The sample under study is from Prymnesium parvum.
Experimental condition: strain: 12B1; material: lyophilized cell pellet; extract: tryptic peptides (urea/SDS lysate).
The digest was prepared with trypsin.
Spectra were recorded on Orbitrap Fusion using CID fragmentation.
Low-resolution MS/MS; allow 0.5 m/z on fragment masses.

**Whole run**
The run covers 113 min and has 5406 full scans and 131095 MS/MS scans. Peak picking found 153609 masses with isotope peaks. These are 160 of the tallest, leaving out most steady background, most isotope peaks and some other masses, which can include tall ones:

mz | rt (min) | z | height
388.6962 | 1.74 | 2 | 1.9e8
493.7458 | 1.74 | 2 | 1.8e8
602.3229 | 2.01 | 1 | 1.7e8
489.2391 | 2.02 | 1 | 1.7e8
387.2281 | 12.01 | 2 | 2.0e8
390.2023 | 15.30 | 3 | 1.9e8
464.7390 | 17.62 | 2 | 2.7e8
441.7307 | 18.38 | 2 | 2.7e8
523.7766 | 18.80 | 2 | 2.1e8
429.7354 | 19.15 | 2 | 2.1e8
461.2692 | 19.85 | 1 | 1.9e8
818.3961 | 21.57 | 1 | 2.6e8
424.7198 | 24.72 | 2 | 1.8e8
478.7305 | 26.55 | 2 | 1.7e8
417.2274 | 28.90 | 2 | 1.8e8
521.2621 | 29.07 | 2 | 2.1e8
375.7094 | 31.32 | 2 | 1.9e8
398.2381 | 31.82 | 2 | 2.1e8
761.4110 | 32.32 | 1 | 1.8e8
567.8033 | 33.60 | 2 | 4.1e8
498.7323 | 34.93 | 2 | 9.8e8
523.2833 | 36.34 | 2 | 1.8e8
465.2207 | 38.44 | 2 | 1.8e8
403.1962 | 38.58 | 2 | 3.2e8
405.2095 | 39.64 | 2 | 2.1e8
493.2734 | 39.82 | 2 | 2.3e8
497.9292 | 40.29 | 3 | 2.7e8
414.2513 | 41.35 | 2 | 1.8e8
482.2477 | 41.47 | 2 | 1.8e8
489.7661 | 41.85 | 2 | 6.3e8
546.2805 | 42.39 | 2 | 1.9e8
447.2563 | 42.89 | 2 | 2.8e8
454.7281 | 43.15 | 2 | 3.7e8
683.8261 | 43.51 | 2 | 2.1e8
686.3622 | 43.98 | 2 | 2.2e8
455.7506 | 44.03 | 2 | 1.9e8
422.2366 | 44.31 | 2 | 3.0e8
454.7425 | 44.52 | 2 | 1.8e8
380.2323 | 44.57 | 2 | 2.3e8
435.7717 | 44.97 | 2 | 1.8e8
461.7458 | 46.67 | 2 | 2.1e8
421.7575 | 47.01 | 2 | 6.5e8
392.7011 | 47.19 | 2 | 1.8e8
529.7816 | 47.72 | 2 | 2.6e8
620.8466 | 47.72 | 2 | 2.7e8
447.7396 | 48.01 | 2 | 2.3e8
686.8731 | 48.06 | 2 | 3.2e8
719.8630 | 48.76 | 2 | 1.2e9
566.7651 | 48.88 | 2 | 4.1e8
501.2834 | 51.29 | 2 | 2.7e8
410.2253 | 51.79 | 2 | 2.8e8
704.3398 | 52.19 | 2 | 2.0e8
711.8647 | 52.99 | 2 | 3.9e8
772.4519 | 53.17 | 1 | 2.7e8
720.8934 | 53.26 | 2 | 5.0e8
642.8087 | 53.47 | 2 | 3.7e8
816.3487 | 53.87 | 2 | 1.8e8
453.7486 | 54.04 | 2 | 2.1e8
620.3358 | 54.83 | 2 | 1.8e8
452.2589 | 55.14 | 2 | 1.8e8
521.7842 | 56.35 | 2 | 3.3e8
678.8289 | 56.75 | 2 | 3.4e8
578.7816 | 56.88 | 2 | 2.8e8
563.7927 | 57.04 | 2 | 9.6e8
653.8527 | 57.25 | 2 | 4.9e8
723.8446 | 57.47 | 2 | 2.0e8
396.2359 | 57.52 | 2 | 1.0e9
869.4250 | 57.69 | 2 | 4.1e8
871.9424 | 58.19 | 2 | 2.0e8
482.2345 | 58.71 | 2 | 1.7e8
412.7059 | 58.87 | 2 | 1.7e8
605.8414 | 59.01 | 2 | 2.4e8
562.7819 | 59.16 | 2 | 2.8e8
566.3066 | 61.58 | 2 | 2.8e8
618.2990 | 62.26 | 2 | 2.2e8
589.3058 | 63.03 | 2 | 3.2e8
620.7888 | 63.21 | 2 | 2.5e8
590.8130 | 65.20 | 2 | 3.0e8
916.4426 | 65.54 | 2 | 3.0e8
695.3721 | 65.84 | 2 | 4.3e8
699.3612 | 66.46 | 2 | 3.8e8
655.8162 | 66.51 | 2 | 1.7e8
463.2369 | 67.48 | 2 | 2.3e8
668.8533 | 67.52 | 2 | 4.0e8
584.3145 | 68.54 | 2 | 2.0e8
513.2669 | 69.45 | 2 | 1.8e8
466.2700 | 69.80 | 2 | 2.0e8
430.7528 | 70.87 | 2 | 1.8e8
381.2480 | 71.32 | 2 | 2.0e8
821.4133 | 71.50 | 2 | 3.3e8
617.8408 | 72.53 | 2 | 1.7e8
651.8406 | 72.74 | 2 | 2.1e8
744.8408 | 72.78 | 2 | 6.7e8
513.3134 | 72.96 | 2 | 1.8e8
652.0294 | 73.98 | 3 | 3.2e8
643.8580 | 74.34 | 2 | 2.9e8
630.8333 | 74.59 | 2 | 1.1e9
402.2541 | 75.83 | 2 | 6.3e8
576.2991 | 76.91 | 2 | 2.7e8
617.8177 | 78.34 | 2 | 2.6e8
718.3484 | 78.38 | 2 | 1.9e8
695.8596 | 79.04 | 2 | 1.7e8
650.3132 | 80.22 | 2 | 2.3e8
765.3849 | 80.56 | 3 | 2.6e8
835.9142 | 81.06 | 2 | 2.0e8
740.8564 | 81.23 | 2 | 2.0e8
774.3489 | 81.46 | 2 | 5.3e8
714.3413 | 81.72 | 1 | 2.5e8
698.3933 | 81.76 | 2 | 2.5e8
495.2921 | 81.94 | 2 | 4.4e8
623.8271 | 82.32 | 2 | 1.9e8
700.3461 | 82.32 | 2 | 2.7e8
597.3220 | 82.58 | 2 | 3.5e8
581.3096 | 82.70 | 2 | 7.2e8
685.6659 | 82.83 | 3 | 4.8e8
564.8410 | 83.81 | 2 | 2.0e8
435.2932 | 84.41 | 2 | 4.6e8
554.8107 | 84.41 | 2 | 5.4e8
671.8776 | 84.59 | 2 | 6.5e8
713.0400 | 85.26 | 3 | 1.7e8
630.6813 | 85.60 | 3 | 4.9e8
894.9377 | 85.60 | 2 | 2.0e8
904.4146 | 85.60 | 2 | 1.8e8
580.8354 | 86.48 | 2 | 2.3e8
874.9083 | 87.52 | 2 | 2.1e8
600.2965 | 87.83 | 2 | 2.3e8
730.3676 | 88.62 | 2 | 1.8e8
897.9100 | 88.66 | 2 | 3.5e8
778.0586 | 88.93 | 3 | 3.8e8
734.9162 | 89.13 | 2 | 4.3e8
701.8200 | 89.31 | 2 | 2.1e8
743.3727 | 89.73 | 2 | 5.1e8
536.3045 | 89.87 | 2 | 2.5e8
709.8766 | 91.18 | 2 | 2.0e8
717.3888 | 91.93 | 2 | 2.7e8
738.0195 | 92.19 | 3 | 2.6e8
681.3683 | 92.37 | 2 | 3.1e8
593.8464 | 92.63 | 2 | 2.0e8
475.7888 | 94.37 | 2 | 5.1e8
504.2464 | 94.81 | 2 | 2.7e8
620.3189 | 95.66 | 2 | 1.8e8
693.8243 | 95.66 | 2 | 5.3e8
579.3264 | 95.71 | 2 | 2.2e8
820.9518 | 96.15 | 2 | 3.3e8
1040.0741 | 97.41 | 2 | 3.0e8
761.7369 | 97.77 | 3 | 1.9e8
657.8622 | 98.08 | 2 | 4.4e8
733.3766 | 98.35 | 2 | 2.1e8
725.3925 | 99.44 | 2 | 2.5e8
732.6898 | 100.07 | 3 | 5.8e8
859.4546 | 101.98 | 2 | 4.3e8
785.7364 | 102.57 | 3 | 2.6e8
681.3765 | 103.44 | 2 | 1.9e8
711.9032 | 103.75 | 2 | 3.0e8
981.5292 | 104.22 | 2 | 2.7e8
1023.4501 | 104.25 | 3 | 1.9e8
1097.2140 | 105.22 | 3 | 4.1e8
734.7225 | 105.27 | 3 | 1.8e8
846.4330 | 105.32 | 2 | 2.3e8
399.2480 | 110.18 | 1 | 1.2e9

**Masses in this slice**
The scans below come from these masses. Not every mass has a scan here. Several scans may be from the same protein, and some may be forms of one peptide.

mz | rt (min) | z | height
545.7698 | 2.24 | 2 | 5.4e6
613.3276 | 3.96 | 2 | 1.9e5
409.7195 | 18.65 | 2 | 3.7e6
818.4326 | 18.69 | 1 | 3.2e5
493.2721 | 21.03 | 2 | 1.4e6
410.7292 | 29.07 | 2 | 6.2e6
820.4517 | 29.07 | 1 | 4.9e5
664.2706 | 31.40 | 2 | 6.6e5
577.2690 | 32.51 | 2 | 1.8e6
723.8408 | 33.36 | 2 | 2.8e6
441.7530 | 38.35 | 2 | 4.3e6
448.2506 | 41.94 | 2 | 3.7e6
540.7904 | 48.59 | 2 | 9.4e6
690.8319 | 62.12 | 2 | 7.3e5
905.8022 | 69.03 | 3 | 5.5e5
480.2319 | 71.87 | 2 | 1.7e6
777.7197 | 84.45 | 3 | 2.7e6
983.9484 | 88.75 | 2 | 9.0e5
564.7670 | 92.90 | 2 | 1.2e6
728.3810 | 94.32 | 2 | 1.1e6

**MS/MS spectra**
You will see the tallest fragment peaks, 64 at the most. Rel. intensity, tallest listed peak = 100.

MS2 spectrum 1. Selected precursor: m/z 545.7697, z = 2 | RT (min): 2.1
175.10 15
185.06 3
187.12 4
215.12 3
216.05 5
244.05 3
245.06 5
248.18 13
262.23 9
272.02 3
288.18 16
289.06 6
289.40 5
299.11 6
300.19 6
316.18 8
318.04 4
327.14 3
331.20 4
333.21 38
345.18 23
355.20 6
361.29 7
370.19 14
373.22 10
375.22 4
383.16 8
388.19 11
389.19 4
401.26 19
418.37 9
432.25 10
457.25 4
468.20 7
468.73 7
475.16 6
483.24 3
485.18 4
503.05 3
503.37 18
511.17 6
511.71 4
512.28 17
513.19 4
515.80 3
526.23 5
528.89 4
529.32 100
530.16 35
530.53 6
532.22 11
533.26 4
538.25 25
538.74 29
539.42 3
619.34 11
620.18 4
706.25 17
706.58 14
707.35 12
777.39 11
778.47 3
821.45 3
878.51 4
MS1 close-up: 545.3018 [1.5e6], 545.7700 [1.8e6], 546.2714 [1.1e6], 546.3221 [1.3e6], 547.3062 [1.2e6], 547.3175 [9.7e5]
Matches: no reliable match

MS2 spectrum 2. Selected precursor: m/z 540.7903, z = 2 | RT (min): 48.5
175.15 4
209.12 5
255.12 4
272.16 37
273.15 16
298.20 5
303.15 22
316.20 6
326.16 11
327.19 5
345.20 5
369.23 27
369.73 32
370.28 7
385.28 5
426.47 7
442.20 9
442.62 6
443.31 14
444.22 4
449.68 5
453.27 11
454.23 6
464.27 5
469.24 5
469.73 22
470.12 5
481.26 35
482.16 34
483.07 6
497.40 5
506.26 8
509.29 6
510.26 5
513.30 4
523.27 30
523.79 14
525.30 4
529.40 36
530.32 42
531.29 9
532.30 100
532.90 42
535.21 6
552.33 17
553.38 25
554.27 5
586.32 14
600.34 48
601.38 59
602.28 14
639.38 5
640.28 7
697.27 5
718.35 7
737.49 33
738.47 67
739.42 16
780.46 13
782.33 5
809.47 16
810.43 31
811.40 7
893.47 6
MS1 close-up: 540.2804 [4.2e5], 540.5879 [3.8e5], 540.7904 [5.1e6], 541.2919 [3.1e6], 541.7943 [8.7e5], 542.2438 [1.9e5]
Matches: {"(+42.01)-TSIHASGIPR": "confident, 99%"}
Peak identities: 175.15 is y1, 255.12 is y2-NH3, 272.16 is y2, 316.20 is a3, 326.16 is b3-H2O, 369.23 is y7(2+), 385.28 is y3, 442.20 is y4, 453.27 is a4, 481.26 is b4, 529.40 is y5, 552.33 is b5, 600.34 is y6, 639.38 is b6, 737.49 is y7, 809.47 is b8

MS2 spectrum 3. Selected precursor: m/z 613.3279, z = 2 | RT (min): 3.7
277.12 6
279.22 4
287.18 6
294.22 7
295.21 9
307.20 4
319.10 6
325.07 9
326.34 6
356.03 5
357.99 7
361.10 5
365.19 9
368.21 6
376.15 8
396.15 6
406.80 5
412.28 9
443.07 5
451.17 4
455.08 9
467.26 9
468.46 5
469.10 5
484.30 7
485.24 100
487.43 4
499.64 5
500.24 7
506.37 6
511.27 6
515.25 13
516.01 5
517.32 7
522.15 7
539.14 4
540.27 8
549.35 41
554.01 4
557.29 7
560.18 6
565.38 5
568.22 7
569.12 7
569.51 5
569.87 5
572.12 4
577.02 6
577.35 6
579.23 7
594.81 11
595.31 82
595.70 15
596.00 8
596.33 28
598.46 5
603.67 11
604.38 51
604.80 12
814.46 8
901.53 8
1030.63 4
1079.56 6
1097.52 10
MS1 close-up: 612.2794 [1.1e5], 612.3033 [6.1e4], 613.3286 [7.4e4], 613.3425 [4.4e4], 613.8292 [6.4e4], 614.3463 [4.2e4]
Matches: {"KPVSGAEGGPGAAK": "confident, 99%"}
Peak identities: 307.20 is b3-H2O, 325.07 is b3, 412.28 is b4, 500.24 is y6, 549.35 is y13(2+), 557.29 is y7, 604.38 is p-H2O(2+), 814.46 is y10, 901.53 is y11, 1097.52 is y13

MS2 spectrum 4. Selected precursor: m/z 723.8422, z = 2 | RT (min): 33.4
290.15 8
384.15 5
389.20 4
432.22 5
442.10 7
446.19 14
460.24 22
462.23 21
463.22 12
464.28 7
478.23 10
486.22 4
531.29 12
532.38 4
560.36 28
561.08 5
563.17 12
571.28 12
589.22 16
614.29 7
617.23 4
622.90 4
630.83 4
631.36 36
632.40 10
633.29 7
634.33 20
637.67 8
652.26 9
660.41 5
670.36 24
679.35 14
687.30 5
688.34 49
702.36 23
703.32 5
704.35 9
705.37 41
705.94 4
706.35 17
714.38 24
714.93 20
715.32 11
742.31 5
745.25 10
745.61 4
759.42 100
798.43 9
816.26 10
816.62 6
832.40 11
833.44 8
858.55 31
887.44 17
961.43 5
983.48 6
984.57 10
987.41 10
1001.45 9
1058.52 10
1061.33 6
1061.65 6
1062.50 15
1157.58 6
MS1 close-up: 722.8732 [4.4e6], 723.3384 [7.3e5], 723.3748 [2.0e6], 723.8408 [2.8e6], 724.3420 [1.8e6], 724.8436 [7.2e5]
Matches: {"ATSEAEVGAANGVDR": "confident, 99%"}
Peak identities: 290.15 is y2, 432.22 is a5, 442.10 is b5-H2O, 446.19 is y4, 460.24 is b5, 560.36 is y5, 571.28 is b6-H2O, 589.22 is b6, 614.29 is y6-NH3, 631.36 is y6, 632.40 is y6 isotope, 660.41 is a7, 670.36 is b7-H2O, 688.34 is b7, 702.36 is y7, 703.32 is y7 isotope, 714.93 is p-H2O(2+), 742.31 is y8-NH3, 745.25 is b8, 759.42 is y8, 798.43 is b9-H2O, 816.26 is b9, 858.55 is y9, 887.44 is b10, 983.48 is b11-H2O, 987.41 is y10, 1001.45 is b11, 1058.52 is y11 or b12, 1157.58 is b13

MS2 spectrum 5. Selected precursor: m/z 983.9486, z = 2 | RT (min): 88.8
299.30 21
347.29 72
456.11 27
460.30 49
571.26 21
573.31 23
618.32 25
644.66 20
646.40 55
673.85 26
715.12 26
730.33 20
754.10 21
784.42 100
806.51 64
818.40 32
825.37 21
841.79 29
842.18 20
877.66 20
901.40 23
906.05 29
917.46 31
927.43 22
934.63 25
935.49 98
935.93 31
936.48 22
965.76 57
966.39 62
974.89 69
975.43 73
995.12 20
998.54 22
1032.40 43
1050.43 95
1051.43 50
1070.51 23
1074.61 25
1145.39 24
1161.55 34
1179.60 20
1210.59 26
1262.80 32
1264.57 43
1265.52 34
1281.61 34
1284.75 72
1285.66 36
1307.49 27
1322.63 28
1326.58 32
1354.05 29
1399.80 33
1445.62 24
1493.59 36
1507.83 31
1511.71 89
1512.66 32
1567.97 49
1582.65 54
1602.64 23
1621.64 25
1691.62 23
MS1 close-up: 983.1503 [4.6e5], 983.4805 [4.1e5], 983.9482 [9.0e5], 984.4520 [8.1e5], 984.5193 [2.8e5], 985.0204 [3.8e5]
Matches: {"ILSAASC(+57.02)DVDEC(+57.02)WIATR": "confident, 99%"}
Peak identities: 347.29 is y3, 460.30 is y4, 646.40 is y5, 806.51 is y6, 818.40 is b8, 917.46 is b9, 927.43 is y16(2+), 935.49 is y7, 975.43 is p-H2O(2+), 1032.40 is b10, 1050.43 is y8, 1051.43 is y8 isotope, 1161.55 is b11, 1264.57 is y10, 1265.52 is y10 isotope, 1511.71 is y12, 1512.66 is y12 isotope, 1582.65 is y13, 1602.64 is b14-H2O, 1691.62 is b15

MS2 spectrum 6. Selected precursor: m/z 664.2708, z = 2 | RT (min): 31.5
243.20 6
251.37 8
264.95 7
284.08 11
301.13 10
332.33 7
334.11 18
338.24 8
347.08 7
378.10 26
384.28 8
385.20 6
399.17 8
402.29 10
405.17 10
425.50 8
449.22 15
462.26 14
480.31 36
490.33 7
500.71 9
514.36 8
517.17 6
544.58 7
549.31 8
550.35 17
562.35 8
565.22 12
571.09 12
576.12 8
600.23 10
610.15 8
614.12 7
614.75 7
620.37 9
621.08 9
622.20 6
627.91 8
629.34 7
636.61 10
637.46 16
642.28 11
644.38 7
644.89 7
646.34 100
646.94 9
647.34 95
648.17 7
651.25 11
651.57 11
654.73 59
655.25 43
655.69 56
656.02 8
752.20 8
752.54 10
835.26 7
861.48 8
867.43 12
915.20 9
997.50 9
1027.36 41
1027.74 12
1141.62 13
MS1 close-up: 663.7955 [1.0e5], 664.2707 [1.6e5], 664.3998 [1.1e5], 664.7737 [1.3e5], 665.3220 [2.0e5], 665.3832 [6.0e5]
Matches: {"WNC(+57.02)DTTTAC(+57.02)AK": "confident, 99%"}
Peak identities: 284.08 is b2-NH3, 301.13 is b2, 378.10 is y3, 449.22 is y4, 514.36 is y9(2+), 550.35 is y5, 562.35 is y10-H2O(2+), 576.12 is b4, 651.25 is y6, 655.25 is p-H2O(2+), 752.54 is y7, 861.48 is b7-H2O, 867.43 is y8, 1027.36 is y9, 1141.62 is y10

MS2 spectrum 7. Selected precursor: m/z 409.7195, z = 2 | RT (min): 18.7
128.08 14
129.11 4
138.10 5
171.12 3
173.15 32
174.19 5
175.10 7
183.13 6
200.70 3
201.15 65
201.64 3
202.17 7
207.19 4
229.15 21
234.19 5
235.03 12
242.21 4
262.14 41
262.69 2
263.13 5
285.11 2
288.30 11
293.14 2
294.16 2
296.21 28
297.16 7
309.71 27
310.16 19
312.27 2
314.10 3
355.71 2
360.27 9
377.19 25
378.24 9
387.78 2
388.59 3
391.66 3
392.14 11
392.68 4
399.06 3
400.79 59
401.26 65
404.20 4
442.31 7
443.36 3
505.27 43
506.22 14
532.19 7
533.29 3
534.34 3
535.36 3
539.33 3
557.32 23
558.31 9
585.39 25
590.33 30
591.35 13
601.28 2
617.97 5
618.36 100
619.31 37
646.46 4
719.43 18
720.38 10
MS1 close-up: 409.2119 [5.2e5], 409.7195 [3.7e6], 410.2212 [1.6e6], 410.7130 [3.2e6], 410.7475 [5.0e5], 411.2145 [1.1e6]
Matches: {"VTIQDSR": "confident, 99%"}
Peak identities: 173.15 is a2, 175.10 is y1, 183.13 is b2-H2O, 201.15 is b2, 262.14 is y2, 296.21 is b3-H2O, 309.71 is y5(2+), 360.27 is y6(2+) or y3-NH3, 377.19 is y3, 400.79 is p-H2O(2+), 442.31 is b4, 505.27 is y4, 506.22 is y4 isotope, 539.33 is b5-H2O, 557.32 is b5, 558.31 is b5 isotope, 601.28 is y5-NH3, 618.36 is y5, 619.31 is y5 isotope, 719.43 is y6, 720.38 is y6 isotope

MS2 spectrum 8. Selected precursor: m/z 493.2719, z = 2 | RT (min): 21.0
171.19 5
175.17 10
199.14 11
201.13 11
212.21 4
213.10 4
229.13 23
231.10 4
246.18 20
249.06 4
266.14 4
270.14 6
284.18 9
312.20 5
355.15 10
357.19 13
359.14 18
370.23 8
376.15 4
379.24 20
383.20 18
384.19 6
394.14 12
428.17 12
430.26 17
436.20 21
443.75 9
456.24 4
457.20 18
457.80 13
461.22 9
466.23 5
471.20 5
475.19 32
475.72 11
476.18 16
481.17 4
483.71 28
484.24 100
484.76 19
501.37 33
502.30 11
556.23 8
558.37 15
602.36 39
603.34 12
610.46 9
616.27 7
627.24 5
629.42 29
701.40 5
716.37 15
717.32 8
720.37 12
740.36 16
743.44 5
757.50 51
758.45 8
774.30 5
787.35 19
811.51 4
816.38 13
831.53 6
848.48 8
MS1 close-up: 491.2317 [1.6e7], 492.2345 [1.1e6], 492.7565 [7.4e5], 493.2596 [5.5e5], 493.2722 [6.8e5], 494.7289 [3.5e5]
Matches: {"VEQAQAIAR": "confident, 99%"}
Peak identities: 175.17 is y1, 201.13 is a2, 229.13 is b2, 246.18 is y2, 357.19 is b3, 359.14 is y3, 379.24 is y7(2+), 428.17 is b4, 430.26 is y4, 443.75 is y8(2+), 484.24 is p-H2O(2+), 556.23 is b5, 558.37 is y5, 627.24 is b6, 629.42 is y6, 740.36 is b7, 757.50 is y7, 758.45 is y7 isotope, 811.51 is b8

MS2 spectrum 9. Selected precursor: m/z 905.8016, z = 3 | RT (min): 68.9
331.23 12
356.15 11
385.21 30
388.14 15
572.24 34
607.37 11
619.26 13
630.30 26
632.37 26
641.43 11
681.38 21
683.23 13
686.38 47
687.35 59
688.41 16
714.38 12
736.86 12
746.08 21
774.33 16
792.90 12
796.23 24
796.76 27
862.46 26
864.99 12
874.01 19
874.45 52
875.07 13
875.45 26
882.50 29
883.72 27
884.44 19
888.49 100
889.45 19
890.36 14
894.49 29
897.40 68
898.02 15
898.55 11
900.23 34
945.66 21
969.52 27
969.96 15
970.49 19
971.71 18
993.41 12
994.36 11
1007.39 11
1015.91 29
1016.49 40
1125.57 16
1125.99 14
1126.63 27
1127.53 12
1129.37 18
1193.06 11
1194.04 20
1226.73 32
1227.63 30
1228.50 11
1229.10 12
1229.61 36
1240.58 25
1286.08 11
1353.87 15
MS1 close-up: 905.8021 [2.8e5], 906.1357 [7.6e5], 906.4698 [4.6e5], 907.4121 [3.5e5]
Matches: {"IRDPAQQLAGGGTSHTGVSPVPEEALK": "fairly confident, 90%"}
Peak identities: 331.23 is y3, 385.21 is b3, 681.38 is b6, 686.38 is y6, 864.99 is b18-H2O(2+), 874.01 is b18(2+), 882.50 is y8, 888.49 is y19-H2O(2+), 894.49 is a8, 897.40 is y19(2+), 969.52 is y9, 993.41 is b9, 1125.57 is y11, 1193.06 is b24(2+), 1226.73 is y12, 1227.63 is y12 isotope, 1229.10 is b25(2+)

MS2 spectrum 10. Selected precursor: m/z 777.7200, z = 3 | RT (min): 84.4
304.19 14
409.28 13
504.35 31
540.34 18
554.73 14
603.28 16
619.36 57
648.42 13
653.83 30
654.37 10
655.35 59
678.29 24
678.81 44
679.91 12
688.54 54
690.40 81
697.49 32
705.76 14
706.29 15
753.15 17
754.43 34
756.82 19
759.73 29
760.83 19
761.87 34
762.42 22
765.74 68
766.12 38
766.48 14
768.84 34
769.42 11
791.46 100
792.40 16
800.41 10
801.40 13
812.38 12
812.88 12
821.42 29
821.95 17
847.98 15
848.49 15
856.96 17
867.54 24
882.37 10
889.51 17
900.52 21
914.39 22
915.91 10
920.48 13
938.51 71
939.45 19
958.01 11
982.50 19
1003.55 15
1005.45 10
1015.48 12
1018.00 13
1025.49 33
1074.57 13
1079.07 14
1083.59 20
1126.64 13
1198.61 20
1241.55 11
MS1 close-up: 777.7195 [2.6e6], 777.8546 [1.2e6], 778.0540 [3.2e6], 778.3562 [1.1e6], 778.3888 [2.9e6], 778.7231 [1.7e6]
Matches: {"AIAAHLAQLNSDTSFTADSIER": "confident, 99%"}
Peak identities: 304.19 is y2, 504.35 is y4, 603.28 is b12(2+), 619.36 is y5, 648.42 is b7, 653.83 is b13(2+), 688.54 is b14-H2O(2+), 690.40 is y6, 697.49 is b14(2+), 754.43 is y21(3+), 791.46 is y7, 792.40 is y7 isotope, 821.42 is b16(2+), 847.98 is b17-H2O(2+), 856.96 is b17(2+), 889.51 is b9, 914.39 is b18(2+), 920.48 is y8-H2O, 938.51 is y8, 939.45 is y8 isotope, 958.01 is b19(2+), 1025.49 is y9, 1079.07 is b21(2+), 1126.64 is y10, 1241.55 is y11

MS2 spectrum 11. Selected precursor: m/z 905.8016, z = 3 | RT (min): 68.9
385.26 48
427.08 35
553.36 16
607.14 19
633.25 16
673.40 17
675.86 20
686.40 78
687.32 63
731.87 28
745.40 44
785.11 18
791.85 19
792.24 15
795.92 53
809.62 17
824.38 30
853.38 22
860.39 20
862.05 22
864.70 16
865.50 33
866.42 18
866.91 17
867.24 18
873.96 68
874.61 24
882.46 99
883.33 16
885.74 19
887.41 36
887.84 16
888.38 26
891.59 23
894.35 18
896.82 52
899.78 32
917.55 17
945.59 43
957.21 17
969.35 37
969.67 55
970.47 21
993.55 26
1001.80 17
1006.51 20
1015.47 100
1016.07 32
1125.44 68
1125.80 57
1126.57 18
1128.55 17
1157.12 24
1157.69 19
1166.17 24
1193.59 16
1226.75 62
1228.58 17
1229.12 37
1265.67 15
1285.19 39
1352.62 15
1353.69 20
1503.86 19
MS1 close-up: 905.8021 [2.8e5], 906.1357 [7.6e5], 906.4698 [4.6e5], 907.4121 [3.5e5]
The same precursor as scan 9 and at about the same time. The peaks in common include that scan's b3, b9, b18(2+), y6, y8, y9, y11 and y12.
Matches: {"IRDPAQQLAGGGTSHTGVSPVPEEALK": "confident, 99%"}
Peak identities: 385.26 is b3, 553.36 is b5, 633.25 is b13(2+), 686.40 is y6, 745.40 is b15(2+), 795.92 is b16(2+) or b24(3+), 809.62 is b7, 824.38 is b17(2+) or y17-H2O(2+), 862.05 is y18(2+), 873.96 is b18(2+), 882.46 is y8, 883.33 is y8 isotope, 899.78 is p-H2O(3+), 917.55 is b19(2+), 957.21 is b20-H2O(2+), 969.67 is y9, 993.55 is b9, 1006.51 is b21-H2O(2+), 1015.47 is b21(2+), 1125.44 is y11, 1128.55 is b23(2+), 1166.17 is y24(2+), 1226.75 is y12, 1228.58 is b25(2+), 1265.67 is b13, 1285.19 is b26(2+), 1352.62 is b14

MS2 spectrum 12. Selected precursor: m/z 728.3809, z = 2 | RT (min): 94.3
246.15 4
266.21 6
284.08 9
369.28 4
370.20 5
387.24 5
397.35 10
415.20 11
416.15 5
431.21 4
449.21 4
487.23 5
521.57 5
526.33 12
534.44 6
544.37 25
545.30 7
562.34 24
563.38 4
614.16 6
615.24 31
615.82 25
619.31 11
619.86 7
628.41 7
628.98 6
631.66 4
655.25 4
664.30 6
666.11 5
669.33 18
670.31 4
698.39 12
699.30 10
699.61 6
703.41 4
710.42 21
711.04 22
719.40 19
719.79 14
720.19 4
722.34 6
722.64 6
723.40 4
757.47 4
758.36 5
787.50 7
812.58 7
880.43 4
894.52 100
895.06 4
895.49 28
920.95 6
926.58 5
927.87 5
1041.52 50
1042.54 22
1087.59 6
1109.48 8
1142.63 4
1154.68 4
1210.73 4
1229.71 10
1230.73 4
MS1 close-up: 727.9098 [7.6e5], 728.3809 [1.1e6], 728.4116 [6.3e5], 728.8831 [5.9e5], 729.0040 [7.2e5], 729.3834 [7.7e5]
Matches: {"VTTIFPQPYFSR": "fairly confident, 90%"}
Peak identities: 284.08 is b3-H2O, 387.24 is a4, 397.35 is b4-H2O, 415.20 is b4, 544.37 is b5-H2O, 562.34 is b5, 563.38 is b5 isotope, 619.31 is y10-H2O(2+), 628.41 is y10(2+), 669.33 is y5, 670.31 is y5 isotope, 719.40 is p-H2O(2+), 787.50 is b7, 894.52 is y7, 1041.52 is y8, 1042.54 is y8 isotope, 1154.68 is y9

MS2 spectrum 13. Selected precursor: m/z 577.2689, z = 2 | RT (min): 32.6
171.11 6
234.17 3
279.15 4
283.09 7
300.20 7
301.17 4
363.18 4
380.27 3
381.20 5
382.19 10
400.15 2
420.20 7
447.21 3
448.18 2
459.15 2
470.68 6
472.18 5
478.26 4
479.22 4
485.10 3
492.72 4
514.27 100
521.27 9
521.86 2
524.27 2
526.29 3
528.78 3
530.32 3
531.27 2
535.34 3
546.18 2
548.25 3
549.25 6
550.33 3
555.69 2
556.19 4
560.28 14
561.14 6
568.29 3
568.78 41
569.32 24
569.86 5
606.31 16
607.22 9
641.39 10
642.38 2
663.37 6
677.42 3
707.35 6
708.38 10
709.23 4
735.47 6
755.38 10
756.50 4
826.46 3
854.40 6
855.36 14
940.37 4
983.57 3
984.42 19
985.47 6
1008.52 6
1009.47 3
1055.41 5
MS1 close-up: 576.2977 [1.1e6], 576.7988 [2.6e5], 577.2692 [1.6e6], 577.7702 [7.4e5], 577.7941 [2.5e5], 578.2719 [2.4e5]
Matches: {"VAEFTGADESK": "confident, 99%"}
Peak identities: 171.11 is b2, 234.17 is y2, 300.20 is b3, 363.18 is y3, 447.21 is b4, 478.26 is y4, 530.32 is b5-H2O, 548.25 is b5, 549.25 is y5, 550.33 is y5 isotope, 568.29 is p-H2O(2+), 606.31 is y6, 707.35 is y7, 854.40 is y8

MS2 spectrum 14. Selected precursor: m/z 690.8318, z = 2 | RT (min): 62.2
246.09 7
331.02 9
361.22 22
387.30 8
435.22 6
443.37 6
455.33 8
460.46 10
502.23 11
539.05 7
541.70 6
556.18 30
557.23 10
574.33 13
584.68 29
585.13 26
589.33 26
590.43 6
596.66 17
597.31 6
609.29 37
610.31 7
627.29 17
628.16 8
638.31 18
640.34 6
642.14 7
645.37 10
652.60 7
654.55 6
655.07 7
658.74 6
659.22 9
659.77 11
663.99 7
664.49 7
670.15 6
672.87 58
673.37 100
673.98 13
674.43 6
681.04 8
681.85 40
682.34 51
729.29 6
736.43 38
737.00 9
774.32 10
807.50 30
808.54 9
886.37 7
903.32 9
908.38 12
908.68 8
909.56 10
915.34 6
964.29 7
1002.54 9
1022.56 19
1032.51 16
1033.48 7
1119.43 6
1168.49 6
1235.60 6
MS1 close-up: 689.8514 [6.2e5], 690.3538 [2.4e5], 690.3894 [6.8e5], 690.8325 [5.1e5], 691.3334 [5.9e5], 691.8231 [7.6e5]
Matches: {"ETGANTAFEVDVK": "confident, 99%"}
Peak identities: 246.09 is y2, 361.22 is y3, 443.37 is y4-NH3, 460.46 is y4, 556.18 is b6-H2O, 574.33 is b6, 589.33 is y5, 590.43 is y5 isotope, 627.29 is b7-H2O, 628.16 is b7-H2O isotope, 645.37 is b7, 681.85 is p-H2O(2+), 736.43 is y6, 774.32 is b8-H2O, 807.50 is y7, 808.54 is y7 isotope, 903.32 is b9-H2O, 908.38 is y8, 1002.54 is b10-H2O, 1022.56 is y9

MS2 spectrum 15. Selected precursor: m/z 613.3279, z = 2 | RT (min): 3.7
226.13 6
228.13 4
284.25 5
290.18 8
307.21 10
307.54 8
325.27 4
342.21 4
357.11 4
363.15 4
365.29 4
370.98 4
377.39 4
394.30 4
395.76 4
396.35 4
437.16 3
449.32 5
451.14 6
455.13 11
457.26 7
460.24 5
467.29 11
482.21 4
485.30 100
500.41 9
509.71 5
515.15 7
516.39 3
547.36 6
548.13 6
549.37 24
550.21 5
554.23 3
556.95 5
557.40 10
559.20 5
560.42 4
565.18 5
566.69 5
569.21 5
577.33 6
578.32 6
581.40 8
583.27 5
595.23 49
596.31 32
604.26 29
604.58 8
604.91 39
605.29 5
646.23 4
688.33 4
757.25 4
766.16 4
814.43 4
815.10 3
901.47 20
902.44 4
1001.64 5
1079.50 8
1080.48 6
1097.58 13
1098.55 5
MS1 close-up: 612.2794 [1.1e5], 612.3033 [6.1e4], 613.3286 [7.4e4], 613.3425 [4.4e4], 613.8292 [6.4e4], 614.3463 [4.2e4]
The same precursor as scan 3 and at about the same time. Recurring here: scan 3's b3, y6, y7, y10, y11, y13 and y13(2+).
Matches: {"KPVSGAEGGPGAAK": "confident, 99%"}
Peak identities: 226.13 is b2, 307.21 is b3-H2O, 325.27 is b3, 394.30 is b4-H2O, 482.21 is y6-H2O, 500.41 is y6, 549.37 is y13(2+), 557.40 is y7, 604.26 is p-H2O(2+), 814.43 is y10, 901.47 is y11, 902.44 is y11 isotope, 1097.58 is y13, 1098.55 is y13 isotope

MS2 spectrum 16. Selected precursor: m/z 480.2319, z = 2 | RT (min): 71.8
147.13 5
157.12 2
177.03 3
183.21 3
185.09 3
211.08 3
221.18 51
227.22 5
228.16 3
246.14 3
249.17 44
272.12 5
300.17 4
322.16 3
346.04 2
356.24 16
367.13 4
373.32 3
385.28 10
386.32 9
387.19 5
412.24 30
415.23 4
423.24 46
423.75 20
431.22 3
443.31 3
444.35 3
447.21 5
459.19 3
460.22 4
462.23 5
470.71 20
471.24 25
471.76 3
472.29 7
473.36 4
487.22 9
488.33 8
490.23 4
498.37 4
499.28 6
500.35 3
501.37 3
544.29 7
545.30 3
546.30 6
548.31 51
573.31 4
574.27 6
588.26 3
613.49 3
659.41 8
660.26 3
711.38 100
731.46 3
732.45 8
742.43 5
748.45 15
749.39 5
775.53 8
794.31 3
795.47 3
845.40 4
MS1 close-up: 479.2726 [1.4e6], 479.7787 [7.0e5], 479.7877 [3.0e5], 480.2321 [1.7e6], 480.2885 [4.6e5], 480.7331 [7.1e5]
Matches: unidentified

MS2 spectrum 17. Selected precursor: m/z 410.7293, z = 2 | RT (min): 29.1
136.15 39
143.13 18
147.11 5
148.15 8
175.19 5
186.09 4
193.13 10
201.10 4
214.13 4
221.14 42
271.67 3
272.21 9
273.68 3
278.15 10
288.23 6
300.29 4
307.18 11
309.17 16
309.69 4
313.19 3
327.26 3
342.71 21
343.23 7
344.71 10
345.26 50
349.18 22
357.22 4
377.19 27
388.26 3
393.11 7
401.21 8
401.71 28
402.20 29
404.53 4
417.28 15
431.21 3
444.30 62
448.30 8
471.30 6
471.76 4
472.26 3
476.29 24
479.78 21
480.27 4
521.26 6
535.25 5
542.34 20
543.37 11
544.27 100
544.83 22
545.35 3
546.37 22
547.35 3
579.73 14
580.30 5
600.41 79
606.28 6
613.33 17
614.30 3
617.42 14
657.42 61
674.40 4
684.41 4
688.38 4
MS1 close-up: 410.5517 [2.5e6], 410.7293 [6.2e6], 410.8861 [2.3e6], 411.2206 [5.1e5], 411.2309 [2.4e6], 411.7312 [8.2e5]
Matches: {"YGGVVPTK": "confident, 99%"}
Peak identities: 147.11 is y1, 193.13 is a2, 221.14 is b2, 272.21 is y5(2+), 278.15 is b3, 327.26 is y3-H2O, 345.26 is y3, 349.18 is a4, 377.19 is b4, 401.71 is p-H2O(2+), 444.30 is y4, 448.30 is a5, 476.29 is b5, 543.37 is y5, 600.41 is y6, 657.42 is y7, 674.40 is b7

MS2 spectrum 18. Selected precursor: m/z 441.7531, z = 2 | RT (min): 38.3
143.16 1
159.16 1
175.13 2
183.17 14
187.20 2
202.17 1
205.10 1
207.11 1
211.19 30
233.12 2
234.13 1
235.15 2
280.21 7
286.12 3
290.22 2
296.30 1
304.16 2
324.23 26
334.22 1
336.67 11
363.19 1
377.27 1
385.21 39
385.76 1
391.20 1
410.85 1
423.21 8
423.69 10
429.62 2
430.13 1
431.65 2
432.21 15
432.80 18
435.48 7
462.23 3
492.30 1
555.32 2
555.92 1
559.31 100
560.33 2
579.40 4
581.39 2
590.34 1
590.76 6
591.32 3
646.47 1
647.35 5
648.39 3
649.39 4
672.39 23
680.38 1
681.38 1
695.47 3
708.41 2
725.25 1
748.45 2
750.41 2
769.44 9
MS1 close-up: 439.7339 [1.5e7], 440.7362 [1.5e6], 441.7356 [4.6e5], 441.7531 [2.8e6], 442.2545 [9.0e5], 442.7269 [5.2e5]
Matches: {"IPIPASER": "confident, 99%"}
Peak identities: 175.13 is y1, 183.17 is a2, 211.19 is b2, 280.21 is y5(2+), 286.12 is y2-H2O, 304.16 is y2, 324.23 is b3, 336.67 is y6(2+), 385.21 is y7(2+), 432.80 is p-H2O(2+), 462.23 is y4, 559.31 is y5, 560.33 is y5 isotope, 579.40 is b6, 672.39 is y6, 769.44 is y7

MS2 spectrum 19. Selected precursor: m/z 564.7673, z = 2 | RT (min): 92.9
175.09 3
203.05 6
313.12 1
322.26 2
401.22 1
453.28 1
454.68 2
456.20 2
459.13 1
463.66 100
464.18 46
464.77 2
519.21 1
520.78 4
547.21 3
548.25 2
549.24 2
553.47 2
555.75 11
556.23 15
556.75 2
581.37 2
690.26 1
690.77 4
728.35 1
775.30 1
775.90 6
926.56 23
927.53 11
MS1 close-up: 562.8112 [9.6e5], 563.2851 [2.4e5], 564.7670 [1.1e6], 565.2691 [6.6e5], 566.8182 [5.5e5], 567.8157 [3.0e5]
Matches: {"AMPTFQMFR": "confident, 99%"}
Peak identities: 203.05 is b2, 322.26 is y2, 401.22 is b4, 453.28 is y3, 454.68 is y7-H2O(2+), 463.66 is y7(2+), 555.75 is p-H2O(2+), 581.37 is y4, 926.56 is y7, 927.53 is y7 isotope

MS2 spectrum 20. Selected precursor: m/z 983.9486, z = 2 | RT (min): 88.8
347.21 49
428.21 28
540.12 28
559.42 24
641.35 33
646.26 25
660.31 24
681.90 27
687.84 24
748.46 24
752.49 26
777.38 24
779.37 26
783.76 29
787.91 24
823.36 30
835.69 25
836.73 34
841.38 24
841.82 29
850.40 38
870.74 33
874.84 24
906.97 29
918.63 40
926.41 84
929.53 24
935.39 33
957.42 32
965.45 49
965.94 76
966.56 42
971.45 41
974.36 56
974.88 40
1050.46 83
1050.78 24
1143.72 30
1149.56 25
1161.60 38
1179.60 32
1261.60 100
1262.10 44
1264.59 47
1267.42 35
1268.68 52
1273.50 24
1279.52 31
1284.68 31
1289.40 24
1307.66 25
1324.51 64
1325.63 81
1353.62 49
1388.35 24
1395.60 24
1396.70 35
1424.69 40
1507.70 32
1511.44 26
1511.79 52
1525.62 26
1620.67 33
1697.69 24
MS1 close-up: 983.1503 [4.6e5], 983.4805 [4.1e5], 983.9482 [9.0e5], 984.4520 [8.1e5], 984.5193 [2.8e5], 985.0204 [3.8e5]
Same precursor as scan 5 and at about the same time. The peaks in common include that scan's b11, y3, y7, y8, y10 and y12.
Matches: {"ILSAASC(+57.02)DVDEC(+57.02)WIATR": "confident, 99%"}
Peak identities: 347.21 is y3, 935.39 is y7, 974.88 is p-H2O(2+), 1050.46 is y8, 1149.56 is y9, 1161.60 is b11, 1264.59 is y10, 1424.69 is y11, 1507.70 is b13, 1511.79 is y12, 1620.67 is b14

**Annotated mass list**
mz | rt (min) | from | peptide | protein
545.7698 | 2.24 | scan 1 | unknown | -
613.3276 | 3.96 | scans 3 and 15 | KPVSGAEGGPGAAK | Small nuclear ribonucleoprotein-associated protein (A0AB34J7A5)
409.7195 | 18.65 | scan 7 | VTIQDSR | Small nuclear ribonucleoprotein-associated protein (A0AB34J7A5)
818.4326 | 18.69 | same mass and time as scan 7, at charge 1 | VTIQDSR | Small nuclear ribonucleoprotein-associated protein (A0AB34J7A5)
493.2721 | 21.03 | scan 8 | VEQAQAIAR | G-protein coupled receptors family 3 profile domain-containing protein (A0AB34IIU2)
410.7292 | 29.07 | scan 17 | YGGVVPTK | Uncharacterized protein (A0AB34JAW2)
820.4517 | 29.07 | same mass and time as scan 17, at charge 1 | YGGVVPTK | Uncharacterized protein (A0AB34JAW2)
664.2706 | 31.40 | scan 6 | WNC(+57.02)DTTTAC(+57.02)AK | Dehydrogenase/reductase SDR family member 7B (A0AB34J2N6)
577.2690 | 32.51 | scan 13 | VAEFTGADESK | Thioredoxin domain-containing protein (A0AB34JM49)
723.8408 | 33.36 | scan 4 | ATSEAEVGAANGVDR | Phospholipid-transporting ATPase (A0AB34ITL4)
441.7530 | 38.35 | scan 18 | IPIPASER | Phospholipid-transporting ATPase (A0AB34ITL4)
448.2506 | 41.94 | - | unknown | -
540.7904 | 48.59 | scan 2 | (+42.01)-TSIHASGIPR | Small nuclear ribonucleoprotein-associated protein (A0AB34J7A5)
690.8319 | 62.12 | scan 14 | ETGANTAFEVDVK | Dehydrogenase/reductase SDR family member 7B (A0AB34J2N6)
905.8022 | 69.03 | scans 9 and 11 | IRDPAQQLAGGGTSHTGVSPVPEEALK | 4-hydroxy-tetrahydrodipicolinate reductase (A0AB34K5L9)
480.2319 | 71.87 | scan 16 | unknown | -
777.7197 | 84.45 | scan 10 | AIAAHLAQLNSDTSFTADSIER | 4-hydroxy-tetrahydrodipicolinate reductase (A0AB34K5L9)
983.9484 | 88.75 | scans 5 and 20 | ILSAASC(+57.02)DVDEC(+57.02)WIATR | Dehydrogenase/reductase SDR family member 7B (A0AB34J2N6)
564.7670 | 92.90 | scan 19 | AMPTFQMFR | Thioredoxin domain-containing protein (A0AB34JM49)
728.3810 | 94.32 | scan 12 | VTTIFPQPYFSR | G-protein coupled receptors family 3 profile domain-containing protein (A0AB34IIU2)

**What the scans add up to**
- Scans 2, 3, 7 and 15: 3 peptides of Small nuclear ribonucleoprotein-associated protein (AB1Y20_003602, A0AB34J7A5). These scans cover residues 2-11, 25-31 and 98-111 of its 246 residues.
- Scans 4 and 18: 2 peptides of Phospholipid-transporting ATPase (AB1Y20_008228, A0AB34ITL4). These scans cover residues 794-808 and 1180-1187 of its 1206 residues.
- Scans 5, 6, 14 and 20: 3 peptides of Dehydrogenase/reductase SDR family member 7B (AB1Y20_005996, A0AB34J2N6). These scans cover residues 40-50, 152-164 and 282-298 of its 335 residues.
- Scans 8 and 12: 2 peptides of G-protein coupled receptors family 3 profile domain-containing protein (AB1Y20_013482, A0AB34IIU2). These scans cover residues 291-302 and 805-813 of its 874 residues.
- Scans 9, 10 and 11: 2 peptides of 4-hydroxy-tetrahydrodipicolinate reductase (AB1Y20_009409, A0AB34K5L9). These scans cover residues 225-273 of its 338 residues.
- Scans 13 and 19: 2 peptides of Thioredoxin domain-containing protein (AB1Y20_017319, A0AB34JM49). These scans cover residues 79-87 and 92-102 of its 279 residues.